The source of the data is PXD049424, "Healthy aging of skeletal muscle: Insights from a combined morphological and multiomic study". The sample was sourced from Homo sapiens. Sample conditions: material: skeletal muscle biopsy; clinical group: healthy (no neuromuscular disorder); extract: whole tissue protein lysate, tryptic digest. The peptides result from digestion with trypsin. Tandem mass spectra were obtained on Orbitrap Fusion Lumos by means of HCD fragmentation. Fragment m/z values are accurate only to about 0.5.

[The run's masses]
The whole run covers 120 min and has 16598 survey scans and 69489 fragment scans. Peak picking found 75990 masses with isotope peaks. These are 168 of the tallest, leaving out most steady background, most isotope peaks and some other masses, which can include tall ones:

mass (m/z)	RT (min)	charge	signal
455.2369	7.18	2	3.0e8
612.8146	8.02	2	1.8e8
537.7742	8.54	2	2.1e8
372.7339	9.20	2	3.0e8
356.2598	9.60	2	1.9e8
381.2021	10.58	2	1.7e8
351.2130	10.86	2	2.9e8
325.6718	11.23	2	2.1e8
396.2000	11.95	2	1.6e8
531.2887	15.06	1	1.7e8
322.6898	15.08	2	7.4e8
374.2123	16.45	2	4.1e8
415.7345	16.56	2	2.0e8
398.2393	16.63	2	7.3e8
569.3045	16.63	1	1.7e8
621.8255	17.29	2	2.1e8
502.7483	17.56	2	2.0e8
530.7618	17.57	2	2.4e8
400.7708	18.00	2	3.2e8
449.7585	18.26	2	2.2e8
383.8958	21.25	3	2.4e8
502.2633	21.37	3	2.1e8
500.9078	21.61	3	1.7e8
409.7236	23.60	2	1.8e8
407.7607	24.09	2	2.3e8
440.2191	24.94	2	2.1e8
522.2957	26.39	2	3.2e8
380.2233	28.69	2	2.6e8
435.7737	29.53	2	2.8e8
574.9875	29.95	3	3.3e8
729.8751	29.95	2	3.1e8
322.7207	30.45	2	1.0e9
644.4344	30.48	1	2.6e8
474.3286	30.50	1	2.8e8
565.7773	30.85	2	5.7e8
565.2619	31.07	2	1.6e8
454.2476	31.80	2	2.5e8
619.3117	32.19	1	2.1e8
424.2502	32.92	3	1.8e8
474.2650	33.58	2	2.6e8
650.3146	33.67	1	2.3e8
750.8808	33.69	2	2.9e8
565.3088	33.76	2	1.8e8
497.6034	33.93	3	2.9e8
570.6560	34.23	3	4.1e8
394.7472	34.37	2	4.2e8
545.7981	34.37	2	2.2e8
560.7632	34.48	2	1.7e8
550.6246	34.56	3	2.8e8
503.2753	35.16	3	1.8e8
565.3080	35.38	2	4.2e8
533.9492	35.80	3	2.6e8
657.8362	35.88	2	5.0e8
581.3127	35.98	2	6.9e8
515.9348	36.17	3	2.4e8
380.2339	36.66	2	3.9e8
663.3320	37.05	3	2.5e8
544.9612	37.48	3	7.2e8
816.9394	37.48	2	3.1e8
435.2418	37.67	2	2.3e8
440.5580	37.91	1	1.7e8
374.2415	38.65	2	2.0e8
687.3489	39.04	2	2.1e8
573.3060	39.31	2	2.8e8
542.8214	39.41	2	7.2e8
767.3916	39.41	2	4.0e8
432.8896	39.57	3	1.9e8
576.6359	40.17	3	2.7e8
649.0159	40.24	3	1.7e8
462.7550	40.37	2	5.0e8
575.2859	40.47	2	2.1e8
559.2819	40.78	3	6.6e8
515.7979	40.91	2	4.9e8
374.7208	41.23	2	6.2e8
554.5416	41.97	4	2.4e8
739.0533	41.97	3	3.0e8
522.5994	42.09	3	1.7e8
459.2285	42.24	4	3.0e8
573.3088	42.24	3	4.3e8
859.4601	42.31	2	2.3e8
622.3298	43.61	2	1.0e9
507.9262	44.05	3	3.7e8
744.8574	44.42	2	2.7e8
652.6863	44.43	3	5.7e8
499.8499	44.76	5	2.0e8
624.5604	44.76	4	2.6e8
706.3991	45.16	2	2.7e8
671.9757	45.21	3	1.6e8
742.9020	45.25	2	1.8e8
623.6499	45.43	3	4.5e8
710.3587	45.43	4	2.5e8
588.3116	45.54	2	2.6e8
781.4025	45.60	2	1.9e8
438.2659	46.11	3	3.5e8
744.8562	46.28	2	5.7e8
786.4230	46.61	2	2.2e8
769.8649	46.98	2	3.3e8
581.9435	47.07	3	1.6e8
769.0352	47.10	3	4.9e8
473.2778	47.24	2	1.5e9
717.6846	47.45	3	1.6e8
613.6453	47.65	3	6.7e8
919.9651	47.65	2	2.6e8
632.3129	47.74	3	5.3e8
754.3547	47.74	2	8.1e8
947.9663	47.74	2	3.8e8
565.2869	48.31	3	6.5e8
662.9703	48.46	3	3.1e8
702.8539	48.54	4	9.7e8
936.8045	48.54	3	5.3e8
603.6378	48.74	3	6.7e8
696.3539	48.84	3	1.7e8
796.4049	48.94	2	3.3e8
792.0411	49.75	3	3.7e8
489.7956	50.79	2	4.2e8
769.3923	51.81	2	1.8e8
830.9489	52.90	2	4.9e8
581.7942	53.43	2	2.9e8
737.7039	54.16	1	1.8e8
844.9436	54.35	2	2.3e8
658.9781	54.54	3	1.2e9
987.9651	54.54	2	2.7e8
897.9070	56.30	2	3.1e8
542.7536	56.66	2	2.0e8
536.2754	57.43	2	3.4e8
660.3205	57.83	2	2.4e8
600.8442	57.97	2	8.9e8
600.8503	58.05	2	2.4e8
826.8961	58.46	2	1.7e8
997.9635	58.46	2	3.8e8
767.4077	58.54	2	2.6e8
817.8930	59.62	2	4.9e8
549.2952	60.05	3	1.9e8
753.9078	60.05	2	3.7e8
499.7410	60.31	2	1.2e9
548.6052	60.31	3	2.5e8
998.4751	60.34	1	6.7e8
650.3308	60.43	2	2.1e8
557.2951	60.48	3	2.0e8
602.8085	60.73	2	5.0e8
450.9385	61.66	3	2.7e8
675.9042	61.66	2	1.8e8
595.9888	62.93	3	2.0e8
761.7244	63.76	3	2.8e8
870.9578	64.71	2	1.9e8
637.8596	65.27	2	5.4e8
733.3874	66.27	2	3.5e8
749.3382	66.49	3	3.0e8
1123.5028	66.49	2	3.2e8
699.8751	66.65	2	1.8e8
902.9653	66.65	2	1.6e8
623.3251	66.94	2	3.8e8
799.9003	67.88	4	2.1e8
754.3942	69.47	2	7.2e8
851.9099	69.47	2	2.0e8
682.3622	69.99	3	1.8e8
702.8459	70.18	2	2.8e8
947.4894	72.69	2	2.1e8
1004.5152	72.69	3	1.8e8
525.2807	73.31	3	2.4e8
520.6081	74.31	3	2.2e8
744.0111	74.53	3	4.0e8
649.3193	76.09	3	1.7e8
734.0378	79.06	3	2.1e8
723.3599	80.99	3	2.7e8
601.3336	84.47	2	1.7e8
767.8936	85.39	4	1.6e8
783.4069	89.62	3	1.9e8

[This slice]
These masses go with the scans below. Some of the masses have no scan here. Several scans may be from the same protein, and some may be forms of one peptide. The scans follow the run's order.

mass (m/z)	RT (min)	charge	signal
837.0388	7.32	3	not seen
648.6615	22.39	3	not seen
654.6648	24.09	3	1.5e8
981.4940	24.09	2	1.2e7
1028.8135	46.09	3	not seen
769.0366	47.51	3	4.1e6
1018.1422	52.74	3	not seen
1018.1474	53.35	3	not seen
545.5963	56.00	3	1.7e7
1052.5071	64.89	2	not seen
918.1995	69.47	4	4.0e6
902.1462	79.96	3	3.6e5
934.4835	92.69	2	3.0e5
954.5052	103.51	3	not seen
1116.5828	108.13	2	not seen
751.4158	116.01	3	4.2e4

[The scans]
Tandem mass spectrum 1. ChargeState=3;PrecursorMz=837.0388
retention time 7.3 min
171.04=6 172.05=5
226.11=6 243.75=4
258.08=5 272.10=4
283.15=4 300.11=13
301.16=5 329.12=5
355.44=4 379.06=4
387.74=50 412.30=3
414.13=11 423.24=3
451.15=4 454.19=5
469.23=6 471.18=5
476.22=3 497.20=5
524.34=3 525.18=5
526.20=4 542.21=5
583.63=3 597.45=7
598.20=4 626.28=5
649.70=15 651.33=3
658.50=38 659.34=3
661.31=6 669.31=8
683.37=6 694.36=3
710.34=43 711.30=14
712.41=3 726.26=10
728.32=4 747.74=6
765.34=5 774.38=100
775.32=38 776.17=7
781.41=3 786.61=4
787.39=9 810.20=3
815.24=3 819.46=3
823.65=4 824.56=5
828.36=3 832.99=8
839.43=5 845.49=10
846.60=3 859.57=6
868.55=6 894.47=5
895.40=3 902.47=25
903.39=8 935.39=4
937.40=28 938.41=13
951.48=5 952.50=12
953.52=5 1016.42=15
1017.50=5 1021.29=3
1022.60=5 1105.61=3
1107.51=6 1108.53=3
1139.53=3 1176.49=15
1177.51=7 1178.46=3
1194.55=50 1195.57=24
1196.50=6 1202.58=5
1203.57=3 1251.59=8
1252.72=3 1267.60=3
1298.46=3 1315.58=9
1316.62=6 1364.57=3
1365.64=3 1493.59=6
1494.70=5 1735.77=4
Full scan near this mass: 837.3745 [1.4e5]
Leading candidate: no peptide assigned

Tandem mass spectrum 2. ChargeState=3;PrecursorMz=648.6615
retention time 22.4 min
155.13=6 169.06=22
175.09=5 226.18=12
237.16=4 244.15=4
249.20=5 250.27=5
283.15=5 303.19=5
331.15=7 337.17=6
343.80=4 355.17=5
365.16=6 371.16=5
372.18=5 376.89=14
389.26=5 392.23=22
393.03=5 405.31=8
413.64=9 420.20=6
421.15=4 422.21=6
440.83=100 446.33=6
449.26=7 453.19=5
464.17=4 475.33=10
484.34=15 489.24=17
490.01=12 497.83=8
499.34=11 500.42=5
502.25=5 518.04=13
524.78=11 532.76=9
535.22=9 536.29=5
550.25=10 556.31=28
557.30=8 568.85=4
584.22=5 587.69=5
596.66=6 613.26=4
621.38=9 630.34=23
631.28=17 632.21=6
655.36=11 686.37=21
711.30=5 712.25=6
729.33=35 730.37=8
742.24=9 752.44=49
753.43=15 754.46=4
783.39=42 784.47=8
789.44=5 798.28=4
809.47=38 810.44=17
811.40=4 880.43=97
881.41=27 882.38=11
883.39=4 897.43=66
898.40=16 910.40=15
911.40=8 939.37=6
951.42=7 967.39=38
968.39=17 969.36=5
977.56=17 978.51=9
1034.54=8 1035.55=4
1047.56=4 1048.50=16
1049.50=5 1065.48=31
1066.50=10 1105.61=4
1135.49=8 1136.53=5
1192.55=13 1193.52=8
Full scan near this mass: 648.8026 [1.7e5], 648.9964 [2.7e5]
Leading candidate: SGD(-h2o)RGETGPAGPAGPVGPVGAR, 0.50; or SGDRGE(-h2o)TGPAGPAGPVGPVGAR, 0.15; or S(-h2o)GDRGETGPAGPAGPVGPVGAR, 0.15; or SGDRGET(-h2o)GPAGPAGPVGPVGAR, 0.05
The fragments leave the site open.
Source protein: Collagen alpha-1(I) chain (COL1A1, P02452)
Explained peaks, assuming the first: y1 175.09, y3 303.19, y5 499.34, y6 556.31, y7 655.36, y8 752.44, y8 2+ 376.89, y9 809.47, y9 2+ 405.31, y10 880.43, y10 2+ 440.83, y11 977.56, y11 2+ 489.24, y12 1034.54, y12 2+ 518.04, y13 1105.61, y15 2+ 630.34, b6 584.22, b8 742.24, b9 2+ 420.20, b10 910.40, b11 967.39, b11 2+ 484.34, b12 2+ 532.76, b13 1135.49, b14 1192.55, b11-H2O 2+ 475.33, y6 isotope 557.30, y8 isotope 753.43, y9 isotope 810.44, y10 isotope 881.41, b10 isotope 911.40, b11 isotope 968.39, y11 isotope 978.51, y12 isotope 1035.55, b13 isotope 1136.53, b14 isotope 1193.52

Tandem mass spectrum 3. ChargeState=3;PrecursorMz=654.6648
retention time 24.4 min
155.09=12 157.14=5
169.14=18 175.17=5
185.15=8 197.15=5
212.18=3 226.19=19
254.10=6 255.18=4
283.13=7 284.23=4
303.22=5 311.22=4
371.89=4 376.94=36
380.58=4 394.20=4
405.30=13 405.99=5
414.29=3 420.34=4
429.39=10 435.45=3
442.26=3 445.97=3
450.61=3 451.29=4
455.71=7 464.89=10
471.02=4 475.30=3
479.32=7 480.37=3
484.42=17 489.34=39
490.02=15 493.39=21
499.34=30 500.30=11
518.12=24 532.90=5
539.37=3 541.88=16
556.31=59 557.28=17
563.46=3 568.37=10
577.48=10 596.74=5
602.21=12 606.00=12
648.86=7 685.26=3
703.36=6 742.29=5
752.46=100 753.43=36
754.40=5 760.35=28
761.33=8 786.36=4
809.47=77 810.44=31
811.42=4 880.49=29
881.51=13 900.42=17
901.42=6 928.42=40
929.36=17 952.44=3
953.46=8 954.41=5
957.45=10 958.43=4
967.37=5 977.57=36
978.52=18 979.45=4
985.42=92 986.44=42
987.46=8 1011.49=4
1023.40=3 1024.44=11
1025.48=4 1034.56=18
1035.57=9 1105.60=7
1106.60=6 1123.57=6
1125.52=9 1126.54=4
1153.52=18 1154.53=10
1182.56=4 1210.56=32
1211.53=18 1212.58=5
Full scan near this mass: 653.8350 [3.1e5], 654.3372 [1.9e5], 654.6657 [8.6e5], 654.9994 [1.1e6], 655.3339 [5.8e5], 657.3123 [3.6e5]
Leading candidate: SGDRGETGPAGPAGPVGPVGAR, 0.99
Source protein: Collagen alpha-1(I) chain (COL1A1, P02452)
Explained peaks: y1 175.17, y3 303.22, y5 499.34, y6 556.31, y8 752.46, y8 2+ 376.94, y9 809.47, y9 2+ 405.30, y10 880.49, y11 977.57, y11 2+ 489.34, y12 1034.56, y12 2+ 518.12, y13 1105.60, b7 703.36, b8 760.35, b9 2+ 429.39, b10 928.42, b10 2+ 464.89, b11 985.42, b11 2+ 493.39, b12 2+ 541.88, b13 1153.52, b13 2+ 577.48, b14 1210.56, b14 2+ 606.00, y1-H2O 157.14, b7-H2O 685.26, b8-H2O 742.29, b11-H2O 2+ 484.42, b13-H2O 2+ or y19 3+ 568.37, b6 or y14 2+ 602.21, a10 or y20-H2O 2+ 900.42, y5 isotope 500.30, y6 isotope 557.28, y8 isotope 753.43, b8 isotope 761.33, y9 isotope 810.44, y10 isotope 881.51, b10 isotope 929.36, y11 isotope 978.52, b11 isotope 986.44, y12 isotope 1035.57, y13 isotope 1106.60, b13 isotope 1154.53, b14 isotope 1211.53

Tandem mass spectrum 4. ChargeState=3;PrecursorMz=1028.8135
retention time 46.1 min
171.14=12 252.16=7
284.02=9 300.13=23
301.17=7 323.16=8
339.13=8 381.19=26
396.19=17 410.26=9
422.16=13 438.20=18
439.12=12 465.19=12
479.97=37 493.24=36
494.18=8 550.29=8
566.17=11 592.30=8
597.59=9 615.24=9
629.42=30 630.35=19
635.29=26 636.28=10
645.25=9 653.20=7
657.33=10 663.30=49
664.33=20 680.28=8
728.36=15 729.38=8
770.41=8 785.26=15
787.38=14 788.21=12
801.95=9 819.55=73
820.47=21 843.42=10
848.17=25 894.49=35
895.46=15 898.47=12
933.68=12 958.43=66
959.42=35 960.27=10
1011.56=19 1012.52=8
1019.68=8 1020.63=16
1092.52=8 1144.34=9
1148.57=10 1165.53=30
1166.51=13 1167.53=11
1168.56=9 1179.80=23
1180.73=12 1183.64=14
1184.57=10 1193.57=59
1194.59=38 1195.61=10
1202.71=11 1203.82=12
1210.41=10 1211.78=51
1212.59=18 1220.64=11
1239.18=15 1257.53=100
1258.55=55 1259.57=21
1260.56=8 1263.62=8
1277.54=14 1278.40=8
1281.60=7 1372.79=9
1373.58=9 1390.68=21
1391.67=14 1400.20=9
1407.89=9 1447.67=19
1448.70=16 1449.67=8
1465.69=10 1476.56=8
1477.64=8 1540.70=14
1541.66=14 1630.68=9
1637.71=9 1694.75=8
Leading candidate: GLP(ox)GPPGAP(ox)GPQGFQGPPGEP(ox)GEP(ox)GASGPM(ox)GPR, 0.35
Source protein: Collagen alpha-1(I) chain (COL1A1, P02452), if the peptide is right
Explained peaks: y10 958.43, y10 2+ 479.97, y12 1144.34, y13 1257.53, y13 2+ 629.42, y16 1540.70, y17 1637.71, y17 2+ 819.55, y18 1694.75, y18 2+ 848.17, y25 2+ 1211.78, y29 2+ 1372.79, b2 171.14, b3 284.02, b5 438.20, b7 592.30, b8 663.30, b15 1390.68, b16 1447.67, y25-H2O 2+ 1202.71, b4-H2O 323.16, b8-H2O 645.25, a5 410.26, a8 635.29, b8 isotope 664.33, y10 isotope 959.42, y13 isotope 1258.55, b15 isotope 1391.67, b16 isotope 1448.70, y16 isotope 1541.66

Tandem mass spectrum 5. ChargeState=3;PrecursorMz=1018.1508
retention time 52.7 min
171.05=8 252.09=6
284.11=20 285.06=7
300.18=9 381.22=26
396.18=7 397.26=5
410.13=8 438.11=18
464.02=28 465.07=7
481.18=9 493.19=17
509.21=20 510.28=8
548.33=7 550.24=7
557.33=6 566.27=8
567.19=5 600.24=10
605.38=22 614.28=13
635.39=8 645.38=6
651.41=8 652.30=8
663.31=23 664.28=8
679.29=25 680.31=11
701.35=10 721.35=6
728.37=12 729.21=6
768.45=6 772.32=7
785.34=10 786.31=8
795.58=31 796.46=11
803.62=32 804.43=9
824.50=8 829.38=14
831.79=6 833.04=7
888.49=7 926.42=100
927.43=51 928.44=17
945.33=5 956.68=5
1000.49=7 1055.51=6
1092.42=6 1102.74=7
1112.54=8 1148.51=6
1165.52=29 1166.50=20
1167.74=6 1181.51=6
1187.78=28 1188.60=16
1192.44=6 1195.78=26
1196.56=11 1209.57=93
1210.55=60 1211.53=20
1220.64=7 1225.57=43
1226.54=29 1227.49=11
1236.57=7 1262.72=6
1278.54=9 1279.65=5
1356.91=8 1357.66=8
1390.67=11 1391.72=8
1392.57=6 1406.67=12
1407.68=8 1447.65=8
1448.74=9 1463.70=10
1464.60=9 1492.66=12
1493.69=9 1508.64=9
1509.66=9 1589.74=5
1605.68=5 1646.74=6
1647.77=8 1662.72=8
Leading candidate: GLP(ox)GPPGAP(ox)GPQGFQGPP(ox)GEPGEPGASGPMGPR, 0.45; or GLP(ox)GPP(ox)GAP(ox)GPQGFQGPPGEPGEPGASGPMGPR, 0.15; or GLP(ox)GPPGAP(ox)GP(ox)QGFQGPPGEPGEPGASGPMGPR, 0.10
The fragments leave the site open.
Source protein: Collagen alpha-1(I) chain (COL1A1, P02452), if the peptide is right
Explained peaks, assuming the first: y5 557.33, y6 614.28, y7 701.35, y8 772.32, y9 829.38, y10 926.42, y11 1055.51, y13 1209.57, y13 2+ 605.38, y16 1508.64, y17 1605.68, y17 2+ 803.62, y18 1662.72, y18 2+ 831.79, y25 2+ 1195.78, y29 2+ 1356.91, b2 171.05, b3 284.11, b5 438.11, b8 663.31, b14 1262.72, b15 1390.67, b16 1447.65, y13-NH3 1192.44, b8-H2O 645.38, y12 or b24 2+ 1112.54, b8 isotope 664.28, y10 isotope 927.43, y13 isotope 1210.55, b15 isotope 1391.72, b16 isotope 1448.74, y16 isotope 1509.66

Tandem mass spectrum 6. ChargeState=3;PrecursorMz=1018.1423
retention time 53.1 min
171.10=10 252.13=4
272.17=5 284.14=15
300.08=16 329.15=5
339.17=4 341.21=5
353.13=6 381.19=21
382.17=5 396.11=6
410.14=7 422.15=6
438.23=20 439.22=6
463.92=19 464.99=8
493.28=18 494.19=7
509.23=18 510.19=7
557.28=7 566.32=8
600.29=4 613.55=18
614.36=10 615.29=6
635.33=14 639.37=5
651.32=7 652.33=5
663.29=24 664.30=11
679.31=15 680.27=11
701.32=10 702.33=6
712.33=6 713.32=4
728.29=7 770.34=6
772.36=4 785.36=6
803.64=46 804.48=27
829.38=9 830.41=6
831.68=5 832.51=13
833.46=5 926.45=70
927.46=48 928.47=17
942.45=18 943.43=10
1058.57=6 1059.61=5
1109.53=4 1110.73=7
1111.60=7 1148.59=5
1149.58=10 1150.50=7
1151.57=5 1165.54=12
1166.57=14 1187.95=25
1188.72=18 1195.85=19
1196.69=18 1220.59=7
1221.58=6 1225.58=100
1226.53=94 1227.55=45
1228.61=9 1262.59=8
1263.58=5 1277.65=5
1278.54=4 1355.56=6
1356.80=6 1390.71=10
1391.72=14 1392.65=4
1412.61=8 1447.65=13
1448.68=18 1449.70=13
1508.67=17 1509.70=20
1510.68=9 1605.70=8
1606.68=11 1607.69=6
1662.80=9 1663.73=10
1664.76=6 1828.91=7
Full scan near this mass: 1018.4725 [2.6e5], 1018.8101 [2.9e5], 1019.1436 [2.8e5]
Leading candidate: GLP(ox)GPPGAP(ox)GPQGFQGPPGEP(ox)GEPGASGPMGPR, 0.70
Source protein: Collagen alpha-1(I) chain (COL1A1, P02452), if the peptide is right
Explained peaks: y2 272.17, y3 329.15, y5 557.28, y7 701.32, y8 772.36, y9 829.38, y10 926.45, y10 2+ 463.92, y13 1225.58, y13 2+ 613.55, y16 1508.67, y17 1605.70, y17 2+ 803.64, y18 1662.80, y23 2+ 1110.73, y25 2+ 1195.85, y29 2+ 1356.80, b2 171.10, b3 284.14, b4 341.21, b5 438.23, b8 663.29, b12 1058.57, b14 1262.59, b15 1390.71, b16 1447.65, a8 635.33, b5 isotope 439.22, b8 isotope 664.30, y7 isotope 702.33, y9 isotope 830.41, y10 isotope 927.46, y13 isotope 1226.53, b14 isotope 1263.58, y16 isotope 1509.70, y18 isotope 1663.73

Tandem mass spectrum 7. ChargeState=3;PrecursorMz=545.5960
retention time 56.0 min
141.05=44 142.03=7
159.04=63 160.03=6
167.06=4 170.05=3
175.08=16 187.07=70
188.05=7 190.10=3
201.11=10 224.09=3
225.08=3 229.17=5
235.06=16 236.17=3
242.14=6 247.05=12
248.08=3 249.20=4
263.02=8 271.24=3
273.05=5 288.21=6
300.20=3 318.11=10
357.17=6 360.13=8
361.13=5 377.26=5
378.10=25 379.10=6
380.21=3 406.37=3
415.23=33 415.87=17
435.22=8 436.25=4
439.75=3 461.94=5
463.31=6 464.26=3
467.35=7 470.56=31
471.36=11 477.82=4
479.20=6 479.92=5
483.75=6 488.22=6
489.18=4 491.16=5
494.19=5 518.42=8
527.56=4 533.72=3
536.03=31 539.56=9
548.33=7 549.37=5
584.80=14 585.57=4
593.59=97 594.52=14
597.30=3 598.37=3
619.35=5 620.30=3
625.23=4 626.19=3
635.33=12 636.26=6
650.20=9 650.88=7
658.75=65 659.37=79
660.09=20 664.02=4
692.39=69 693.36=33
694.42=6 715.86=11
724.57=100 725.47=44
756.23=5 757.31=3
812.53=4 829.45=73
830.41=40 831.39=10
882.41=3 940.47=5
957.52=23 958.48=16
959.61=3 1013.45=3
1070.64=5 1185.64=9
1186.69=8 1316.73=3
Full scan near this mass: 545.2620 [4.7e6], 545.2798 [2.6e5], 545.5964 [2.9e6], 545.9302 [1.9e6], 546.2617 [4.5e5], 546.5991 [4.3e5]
Leading candidate: GEMMDLQHGSLFLR selected as M+1, 0.85
Source protein: L-lactate dehydrogenase A chain (LDHA, P00338)
Explained peaks: y1 175.08, y2 288.21, y3 435.22, y4 548.33, y5 635.33, y6 692.39, y7 829.45, y7 2+ 415.23, y8 957.52, y9 1070.64, y9 2+ 536.03, y10 1185.64, y10 2+ 593.59, y11 1316.73, y11 2+ 658.75, y12 2+ 724.57, b2 187.07, b3 318.11, a2 159.04, y10-NH3 2+ or y10-H2O 2+ 584.80, precursor-H2O 3+ 539.56, y5 isotope 636.26, y6 isotope 693.36, y7 isotope 830.41, y8 isotope 958.48, y10 isotope 1186.69

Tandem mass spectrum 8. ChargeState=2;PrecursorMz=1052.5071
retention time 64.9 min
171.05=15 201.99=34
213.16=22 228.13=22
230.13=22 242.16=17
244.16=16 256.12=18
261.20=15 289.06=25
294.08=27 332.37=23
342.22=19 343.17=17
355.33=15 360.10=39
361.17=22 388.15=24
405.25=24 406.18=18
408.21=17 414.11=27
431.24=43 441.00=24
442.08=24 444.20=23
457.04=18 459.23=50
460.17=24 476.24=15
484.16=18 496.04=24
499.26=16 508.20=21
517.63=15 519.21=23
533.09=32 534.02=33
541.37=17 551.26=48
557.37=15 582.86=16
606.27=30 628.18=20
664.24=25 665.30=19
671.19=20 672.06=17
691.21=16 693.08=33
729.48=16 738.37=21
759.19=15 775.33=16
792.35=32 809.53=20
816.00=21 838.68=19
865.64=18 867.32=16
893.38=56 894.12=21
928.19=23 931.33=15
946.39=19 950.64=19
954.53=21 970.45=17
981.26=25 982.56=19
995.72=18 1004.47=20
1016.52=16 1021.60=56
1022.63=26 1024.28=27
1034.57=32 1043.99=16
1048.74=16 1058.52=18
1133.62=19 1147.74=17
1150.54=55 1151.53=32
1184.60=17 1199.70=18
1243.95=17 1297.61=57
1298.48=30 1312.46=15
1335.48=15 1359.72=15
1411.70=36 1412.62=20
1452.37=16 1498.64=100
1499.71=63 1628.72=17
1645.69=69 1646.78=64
Leading candidate: ASSNVFSNFEQTQIQEFK, 0.99
Source protein: Myosin light chain 5 (MYL5, Q02045)
Explained peaks: y2 294.08, y4 551.26, y5 664.24, y6 792.35, y7 893.38, y8 1021.60, y9 1150.54, y10 1297.61, y11 1411.70, y12 1498.64, y13 1645.69, b4 360.10, b5 459.23, b6 606.27, b9 954.53, b12 1312.46, y6-NH3 775.33, y8-NH3 1004.47, y13-NH3 1628.72, b3-H2O 228.13, y8 isotope 1022.63, y9 isotope 1151.53, y10 isotope 1298.48, y11 isotope 1412.62, y12 isotope 1499.71, y13 isotope 1646.78

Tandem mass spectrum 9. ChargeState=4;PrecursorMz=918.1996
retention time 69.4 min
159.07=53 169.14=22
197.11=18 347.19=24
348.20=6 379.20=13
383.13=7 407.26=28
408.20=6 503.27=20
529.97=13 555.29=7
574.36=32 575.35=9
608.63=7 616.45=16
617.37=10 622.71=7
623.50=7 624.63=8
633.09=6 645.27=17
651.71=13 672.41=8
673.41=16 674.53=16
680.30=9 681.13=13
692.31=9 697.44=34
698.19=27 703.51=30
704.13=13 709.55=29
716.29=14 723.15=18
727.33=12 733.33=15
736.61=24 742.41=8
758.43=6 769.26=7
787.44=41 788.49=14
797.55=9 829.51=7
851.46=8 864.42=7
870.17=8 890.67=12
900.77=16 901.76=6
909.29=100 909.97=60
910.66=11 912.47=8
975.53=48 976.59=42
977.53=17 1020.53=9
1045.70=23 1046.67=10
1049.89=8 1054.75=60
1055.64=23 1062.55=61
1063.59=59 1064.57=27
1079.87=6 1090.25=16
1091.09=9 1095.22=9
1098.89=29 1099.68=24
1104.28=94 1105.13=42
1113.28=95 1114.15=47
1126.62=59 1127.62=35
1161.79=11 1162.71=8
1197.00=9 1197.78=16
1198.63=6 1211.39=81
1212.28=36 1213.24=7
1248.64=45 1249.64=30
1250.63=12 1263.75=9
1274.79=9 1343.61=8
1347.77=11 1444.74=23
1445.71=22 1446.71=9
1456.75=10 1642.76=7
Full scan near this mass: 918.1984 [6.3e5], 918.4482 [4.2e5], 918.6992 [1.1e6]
Leading candidate: LGVHPLSC(cam)HGWVLGEHGDSSVPVWSGMNVAGVSLK selected as M+1, 0.55
Source protein: L-lactate dehydrogenase A chain (LDHA, P00338), if the peptide is right
Explained peaks: y3 347.19, y5 503.27, y6 574.36, y7 673.41, y8 787.44, y10 975.53, y11 1062.55, y12 1248.64, y14 1444.74, y14 2+ 723.15, b4 407.26, b8 864.42, b10 2+ 529.97, b11 2+ 622.71, b12 1343.61, b12 2+ 672.41, b13 1456.75, b15 1642.76, b16 2+ 890.67, b20 3+ 709.55, b21 2+ 1113.28, b21 3+ 742.41, b22 2+ 1161.79, b23 2+ 1211.39, b17-H2O 2+ 909.97, b20-H2O 2+ 1054.75, b21-H2O 2+ 1104.28, a4 379.20, y13 or b25 2+ 1347.77, imm. W 159.07, b4 isotope 408.20, y6 isotope 575.35, y8 isotope 788.49, y12 isotope 1249.64, y14 isotope 1445.71

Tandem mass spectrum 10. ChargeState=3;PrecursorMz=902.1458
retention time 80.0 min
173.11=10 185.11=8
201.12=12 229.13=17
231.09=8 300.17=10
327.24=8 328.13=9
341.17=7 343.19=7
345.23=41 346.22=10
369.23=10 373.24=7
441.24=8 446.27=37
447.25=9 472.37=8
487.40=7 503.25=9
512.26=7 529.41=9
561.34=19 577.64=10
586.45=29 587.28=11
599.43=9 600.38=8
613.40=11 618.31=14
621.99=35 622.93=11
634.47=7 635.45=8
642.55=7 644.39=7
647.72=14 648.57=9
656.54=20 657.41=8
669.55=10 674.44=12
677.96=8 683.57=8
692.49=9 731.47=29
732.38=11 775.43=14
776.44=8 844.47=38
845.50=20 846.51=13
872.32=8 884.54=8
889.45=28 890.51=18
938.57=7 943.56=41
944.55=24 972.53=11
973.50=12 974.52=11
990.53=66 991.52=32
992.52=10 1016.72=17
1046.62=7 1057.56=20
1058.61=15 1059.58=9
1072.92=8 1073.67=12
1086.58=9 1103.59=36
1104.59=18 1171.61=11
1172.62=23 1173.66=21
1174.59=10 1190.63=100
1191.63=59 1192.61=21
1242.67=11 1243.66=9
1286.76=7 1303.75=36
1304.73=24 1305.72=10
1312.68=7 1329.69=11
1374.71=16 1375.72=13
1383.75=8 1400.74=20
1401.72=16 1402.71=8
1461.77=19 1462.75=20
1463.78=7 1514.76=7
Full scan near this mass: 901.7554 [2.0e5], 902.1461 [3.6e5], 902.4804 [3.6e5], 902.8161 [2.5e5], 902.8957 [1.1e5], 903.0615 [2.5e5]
Leading candidate: KFGGIDILVNNASAISLTN(deam)TLDTPTK, 0.55; or KFGGIDILVNNASAISLTNTLDTPTK selected as M+1, 0.10
Either deamidation, or the instrument picked a heavier isotope.
Source protein: Hydroxysteroid dehydrogenase-like protein 2 (HSDL2, Q6YN16), if the peptide is right
Explained peaks, assuming the first: y3 345.23, y3 2+ 173.11, y4 446.27, y5 561.34, y6 674.44, y7 775.43, y9 991.52, y10 1104.59, y11 1191.63, y12 1304.73, y14 1462.75, b5 503.25, b6 618.31, b7 731.47, b8 844.47, b9 943.56, b9 2+ 472.37, b10 1057.56, b10 2+ 529.41, b11 1171.61, b11 2+ 586.45, b12 1242.67, b12 2+ 621.99, b13 1329.69, b14 1400.74, b21 2+ 1072.92, y3-H2O 327.24, y9-H2O 973.50, y10-H2O 1086.58, y12-H2O 1286.76, b4-NH3 373.24, b13-NH3 1312.68, b13-H2O 2+ 656.54, b14-NH3 1383.75, y4 isotope 447.25, b7 isotope 732.38, y7 isotope 776.44, b8 isotope 845.50, b9 isotope 944.55, y9 isotope 992.52, b10 isotope 1058.61, y11 isotope 1192.61, b12 isotope 1243.66, y12 isotope 1305.72, b14 isotope 1401.72, y14 isotope 1463.78

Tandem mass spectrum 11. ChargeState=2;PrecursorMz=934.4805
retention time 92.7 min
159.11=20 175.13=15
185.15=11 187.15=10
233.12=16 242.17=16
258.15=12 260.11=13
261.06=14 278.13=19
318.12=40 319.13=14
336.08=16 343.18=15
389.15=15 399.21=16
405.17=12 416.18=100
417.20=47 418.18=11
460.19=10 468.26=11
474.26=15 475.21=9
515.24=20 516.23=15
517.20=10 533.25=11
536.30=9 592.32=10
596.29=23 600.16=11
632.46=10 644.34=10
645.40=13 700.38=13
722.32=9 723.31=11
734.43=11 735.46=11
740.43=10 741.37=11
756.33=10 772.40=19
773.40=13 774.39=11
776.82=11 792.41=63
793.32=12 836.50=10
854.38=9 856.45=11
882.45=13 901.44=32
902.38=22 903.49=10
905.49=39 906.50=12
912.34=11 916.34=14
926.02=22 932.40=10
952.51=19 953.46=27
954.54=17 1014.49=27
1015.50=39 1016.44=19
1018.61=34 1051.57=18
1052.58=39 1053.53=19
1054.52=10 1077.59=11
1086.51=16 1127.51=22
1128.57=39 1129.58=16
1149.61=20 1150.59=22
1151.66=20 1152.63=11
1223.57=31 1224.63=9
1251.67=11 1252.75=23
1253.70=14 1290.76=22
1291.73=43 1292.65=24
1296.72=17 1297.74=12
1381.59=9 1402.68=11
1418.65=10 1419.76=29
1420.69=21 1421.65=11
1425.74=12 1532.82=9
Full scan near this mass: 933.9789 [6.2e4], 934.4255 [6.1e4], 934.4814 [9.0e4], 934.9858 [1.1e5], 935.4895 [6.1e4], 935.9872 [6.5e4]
Leading candidate: TSFIQYLLEQ(deam)EVPGSR, 0.95
Source protein: EH domain-containing protein 2 (EHD2, Q9NZN4)
Explained peaks: y1 175.13, y3 319.13, y4 416.18, y5 515.24, y6 644.34, y7 773.40, y8 902.38, y9 1015.50, y10 1128.57, y11 1291.73, y12 1419.76, y13 1532.82, b3 336.08, b6 740.43, y4-NH3 399.21, y7-NH3 756.33, y12-NH3 1402.68, b3-H2O 318.12, b6-H2O 722.32, b6-NH3 723.31, b9-H2O 1077.59, y8 isotope 903.49, y9 isotope 1016.44, y10 isotope 1129.58, y11 isotope 1292.65, y12 isotope 1420.69

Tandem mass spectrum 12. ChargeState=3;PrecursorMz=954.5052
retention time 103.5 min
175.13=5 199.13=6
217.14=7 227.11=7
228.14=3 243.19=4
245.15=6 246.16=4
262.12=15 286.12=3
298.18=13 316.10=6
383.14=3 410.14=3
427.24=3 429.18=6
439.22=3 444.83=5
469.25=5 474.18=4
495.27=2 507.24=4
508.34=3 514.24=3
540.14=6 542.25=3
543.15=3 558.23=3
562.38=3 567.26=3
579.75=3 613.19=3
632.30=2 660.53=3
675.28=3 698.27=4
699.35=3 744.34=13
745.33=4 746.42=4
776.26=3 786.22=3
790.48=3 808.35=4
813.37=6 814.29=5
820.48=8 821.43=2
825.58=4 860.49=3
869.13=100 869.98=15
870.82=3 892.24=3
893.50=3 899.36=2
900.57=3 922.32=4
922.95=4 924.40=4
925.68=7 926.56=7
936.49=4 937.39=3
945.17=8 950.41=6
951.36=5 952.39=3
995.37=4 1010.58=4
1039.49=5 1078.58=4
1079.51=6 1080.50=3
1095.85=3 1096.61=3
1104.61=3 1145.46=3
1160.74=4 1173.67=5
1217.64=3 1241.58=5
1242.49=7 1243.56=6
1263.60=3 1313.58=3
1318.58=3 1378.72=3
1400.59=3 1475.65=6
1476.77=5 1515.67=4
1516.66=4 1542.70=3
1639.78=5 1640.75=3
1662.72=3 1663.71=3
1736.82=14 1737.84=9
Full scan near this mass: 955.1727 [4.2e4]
Leading candidate: LIAMLENGLGLPPGMWELLGGPKPDSR, 0.99
Source protein: Leiomodin-3 (LMOD3, Q0VAK6)
Explained peaks: y1 175.13, y2 262.12, y4 474.18, y8 813.37, y9 926.56, y14 1542.70, y15 1639.78, y15 2+ 820.48, y16 1736.82, y16 2+ 869.13, y19 2+ 1010.58, b2 227.11, b3 298.18, b4 429.18, b5 542.25, a2 199.13, y15 isotope 1640.75, y16 isotope 1737.84

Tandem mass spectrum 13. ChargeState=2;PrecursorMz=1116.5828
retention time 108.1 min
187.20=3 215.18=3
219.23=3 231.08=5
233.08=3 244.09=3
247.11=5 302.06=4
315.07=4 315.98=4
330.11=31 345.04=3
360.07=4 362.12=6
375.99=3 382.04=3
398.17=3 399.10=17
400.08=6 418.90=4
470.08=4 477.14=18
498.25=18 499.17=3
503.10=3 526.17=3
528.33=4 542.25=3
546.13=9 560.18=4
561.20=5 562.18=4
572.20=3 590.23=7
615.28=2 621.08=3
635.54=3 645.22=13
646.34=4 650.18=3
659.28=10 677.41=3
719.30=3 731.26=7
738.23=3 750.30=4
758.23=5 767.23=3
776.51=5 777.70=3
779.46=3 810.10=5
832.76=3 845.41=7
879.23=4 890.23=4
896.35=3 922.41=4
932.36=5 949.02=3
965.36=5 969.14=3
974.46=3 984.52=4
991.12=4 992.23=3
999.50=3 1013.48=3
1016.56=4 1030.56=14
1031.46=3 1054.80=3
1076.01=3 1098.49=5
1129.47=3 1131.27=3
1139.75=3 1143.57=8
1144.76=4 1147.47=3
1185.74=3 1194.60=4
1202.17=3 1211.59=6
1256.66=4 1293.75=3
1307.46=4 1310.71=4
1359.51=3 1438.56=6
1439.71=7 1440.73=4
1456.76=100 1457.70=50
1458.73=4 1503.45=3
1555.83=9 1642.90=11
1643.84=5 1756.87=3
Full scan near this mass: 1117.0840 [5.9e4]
Leading candidate: DDVFLSVPCILGQNGISDLVK, 0.99
Source protein: L-lactate dehydrogenase A chain (LDHA, P00338)
Explained peaks: y5 561.20, y10 1030.56, y11 1143.57, y12 1256.66, y14 1456.76, y15 1555.83, y16 1642.90, b2 231.08, b3 330.11, b4 477.14, b5 590.23, b6 677.41, y10-NH3 1013.48, y14-NH3 1439.71, b6-H2O 659.28, a3 302.06, y10 isotope 1031.46, y11 isotope 1144.76, y14-NH3 isotope 1440.73, y14 isotope 1457.70

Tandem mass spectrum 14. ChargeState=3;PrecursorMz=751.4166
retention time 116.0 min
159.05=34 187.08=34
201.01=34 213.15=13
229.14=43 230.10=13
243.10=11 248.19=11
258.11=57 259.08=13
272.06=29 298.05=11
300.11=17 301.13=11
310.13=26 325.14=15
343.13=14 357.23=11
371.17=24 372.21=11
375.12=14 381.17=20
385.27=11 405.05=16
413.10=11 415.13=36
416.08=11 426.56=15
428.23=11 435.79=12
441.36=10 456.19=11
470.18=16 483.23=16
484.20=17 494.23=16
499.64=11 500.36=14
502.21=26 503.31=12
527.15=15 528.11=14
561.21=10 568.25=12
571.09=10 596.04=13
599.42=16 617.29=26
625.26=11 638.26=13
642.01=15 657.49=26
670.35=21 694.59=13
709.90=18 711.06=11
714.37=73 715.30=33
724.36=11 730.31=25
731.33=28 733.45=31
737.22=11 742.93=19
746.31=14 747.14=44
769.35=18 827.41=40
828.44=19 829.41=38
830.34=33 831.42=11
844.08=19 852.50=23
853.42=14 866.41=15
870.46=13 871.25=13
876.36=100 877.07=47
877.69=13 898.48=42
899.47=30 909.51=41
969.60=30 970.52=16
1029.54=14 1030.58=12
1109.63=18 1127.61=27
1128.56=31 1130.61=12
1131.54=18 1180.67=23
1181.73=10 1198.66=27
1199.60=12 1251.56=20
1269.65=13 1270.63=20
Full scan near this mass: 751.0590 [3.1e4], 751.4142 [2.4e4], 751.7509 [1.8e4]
Leading candidate: VEWIAAVTIAAGTAAIGYLAYK, 0.99
Source protein: CDGSH iron-sulfur domain-containing protein 1 (CISD1, Q9NZ45)
Explained peaks: y2 310.13, y3 381.17, y4 494.23, y5 657.49, y6 714.37, y8 898.48, y9 969.60, y11 1127.61, y12 1198.66, y13 1269.65, b2 229.14, b3 415.13, b6 670.35, b7 769.35, b8 870.46, b8-H2O 852.50, a2 201.01, y7 or y17 2+ 827.41, imm. W 159.05, b3 isotope 416.08, y6 isotope 715.30, b8-H2O isotope 853.42, y8 isotope 899.47, y9 isotope 970.52, y12 isotope 1199.60

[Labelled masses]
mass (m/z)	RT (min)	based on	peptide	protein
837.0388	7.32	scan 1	unlabelled	-
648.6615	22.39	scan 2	SGD(-h2o)RGETGPAGPAGPVGPVGAR (site uncertain)	COL1A1
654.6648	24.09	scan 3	SGDRGETGPAGPAGPVGPVGAR	COL1A1
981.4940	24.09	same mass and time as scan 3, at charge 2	SGDRGETGPAGPAGPVGPVGAR	COL1A1
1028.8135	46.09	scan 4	GLP(ox)GPPGAP(ox)GPQGFQGPPGEP(ox)GEP(ox)GASGPM(ox)GPR (only a guess)	COL1A1, if the peptide is right
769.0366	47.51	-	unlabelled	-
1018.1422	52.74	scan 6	GLP(ox)GPPGAP(ox)GPQGFQGPPGEP(ox)GEPGASGPMGPR (uncertain)	COL1A1, if the peptide is right
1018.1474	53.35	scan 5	GLP(ox)GPPGAP(ox)GPQGFQGPP(ox)GEPGEPGASGPMGPR (only a guess)	COL1A1, if the peptide is right
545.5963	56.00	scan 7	GEMMDLQHGSLFLR selected as M+1	LDHA
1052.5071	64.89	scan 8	ASSNVFSNFEQTQIQEFK	MYL5
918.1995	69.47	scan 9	LGVHPLSC(cam)HGWVLGEHGDSSVPVWSGMNVAGVSLK selected as M+1 (uncertain)	LDHA, if the peptide is right
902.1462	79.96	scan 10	KFGGIDILVNNASAISLTN(deam)TLDTPTK (uncertain)	HSDL2, if the peptide is right
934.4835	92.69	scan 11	TSFIQYLLEQ(deam)EVPGSR	EHD2
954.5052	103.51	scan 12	LIAMLENGLGLPPGMWELLGGPKPDSR	LMOD3
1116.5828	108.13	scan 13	DDVFLSVPCILGQNGISDLVK	LDHA
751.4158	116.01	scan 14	VEWIAAVTIAAGTAAIGYLAYK	CISD1

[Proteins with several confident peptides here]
- Scans 7 and 13: 2 peptides of L-lactate dehydrogenase A chain (LDHA, P00338). These scans cover residues 60-73 and 285-305 of its 332 residues. Scan 9 may belong here too.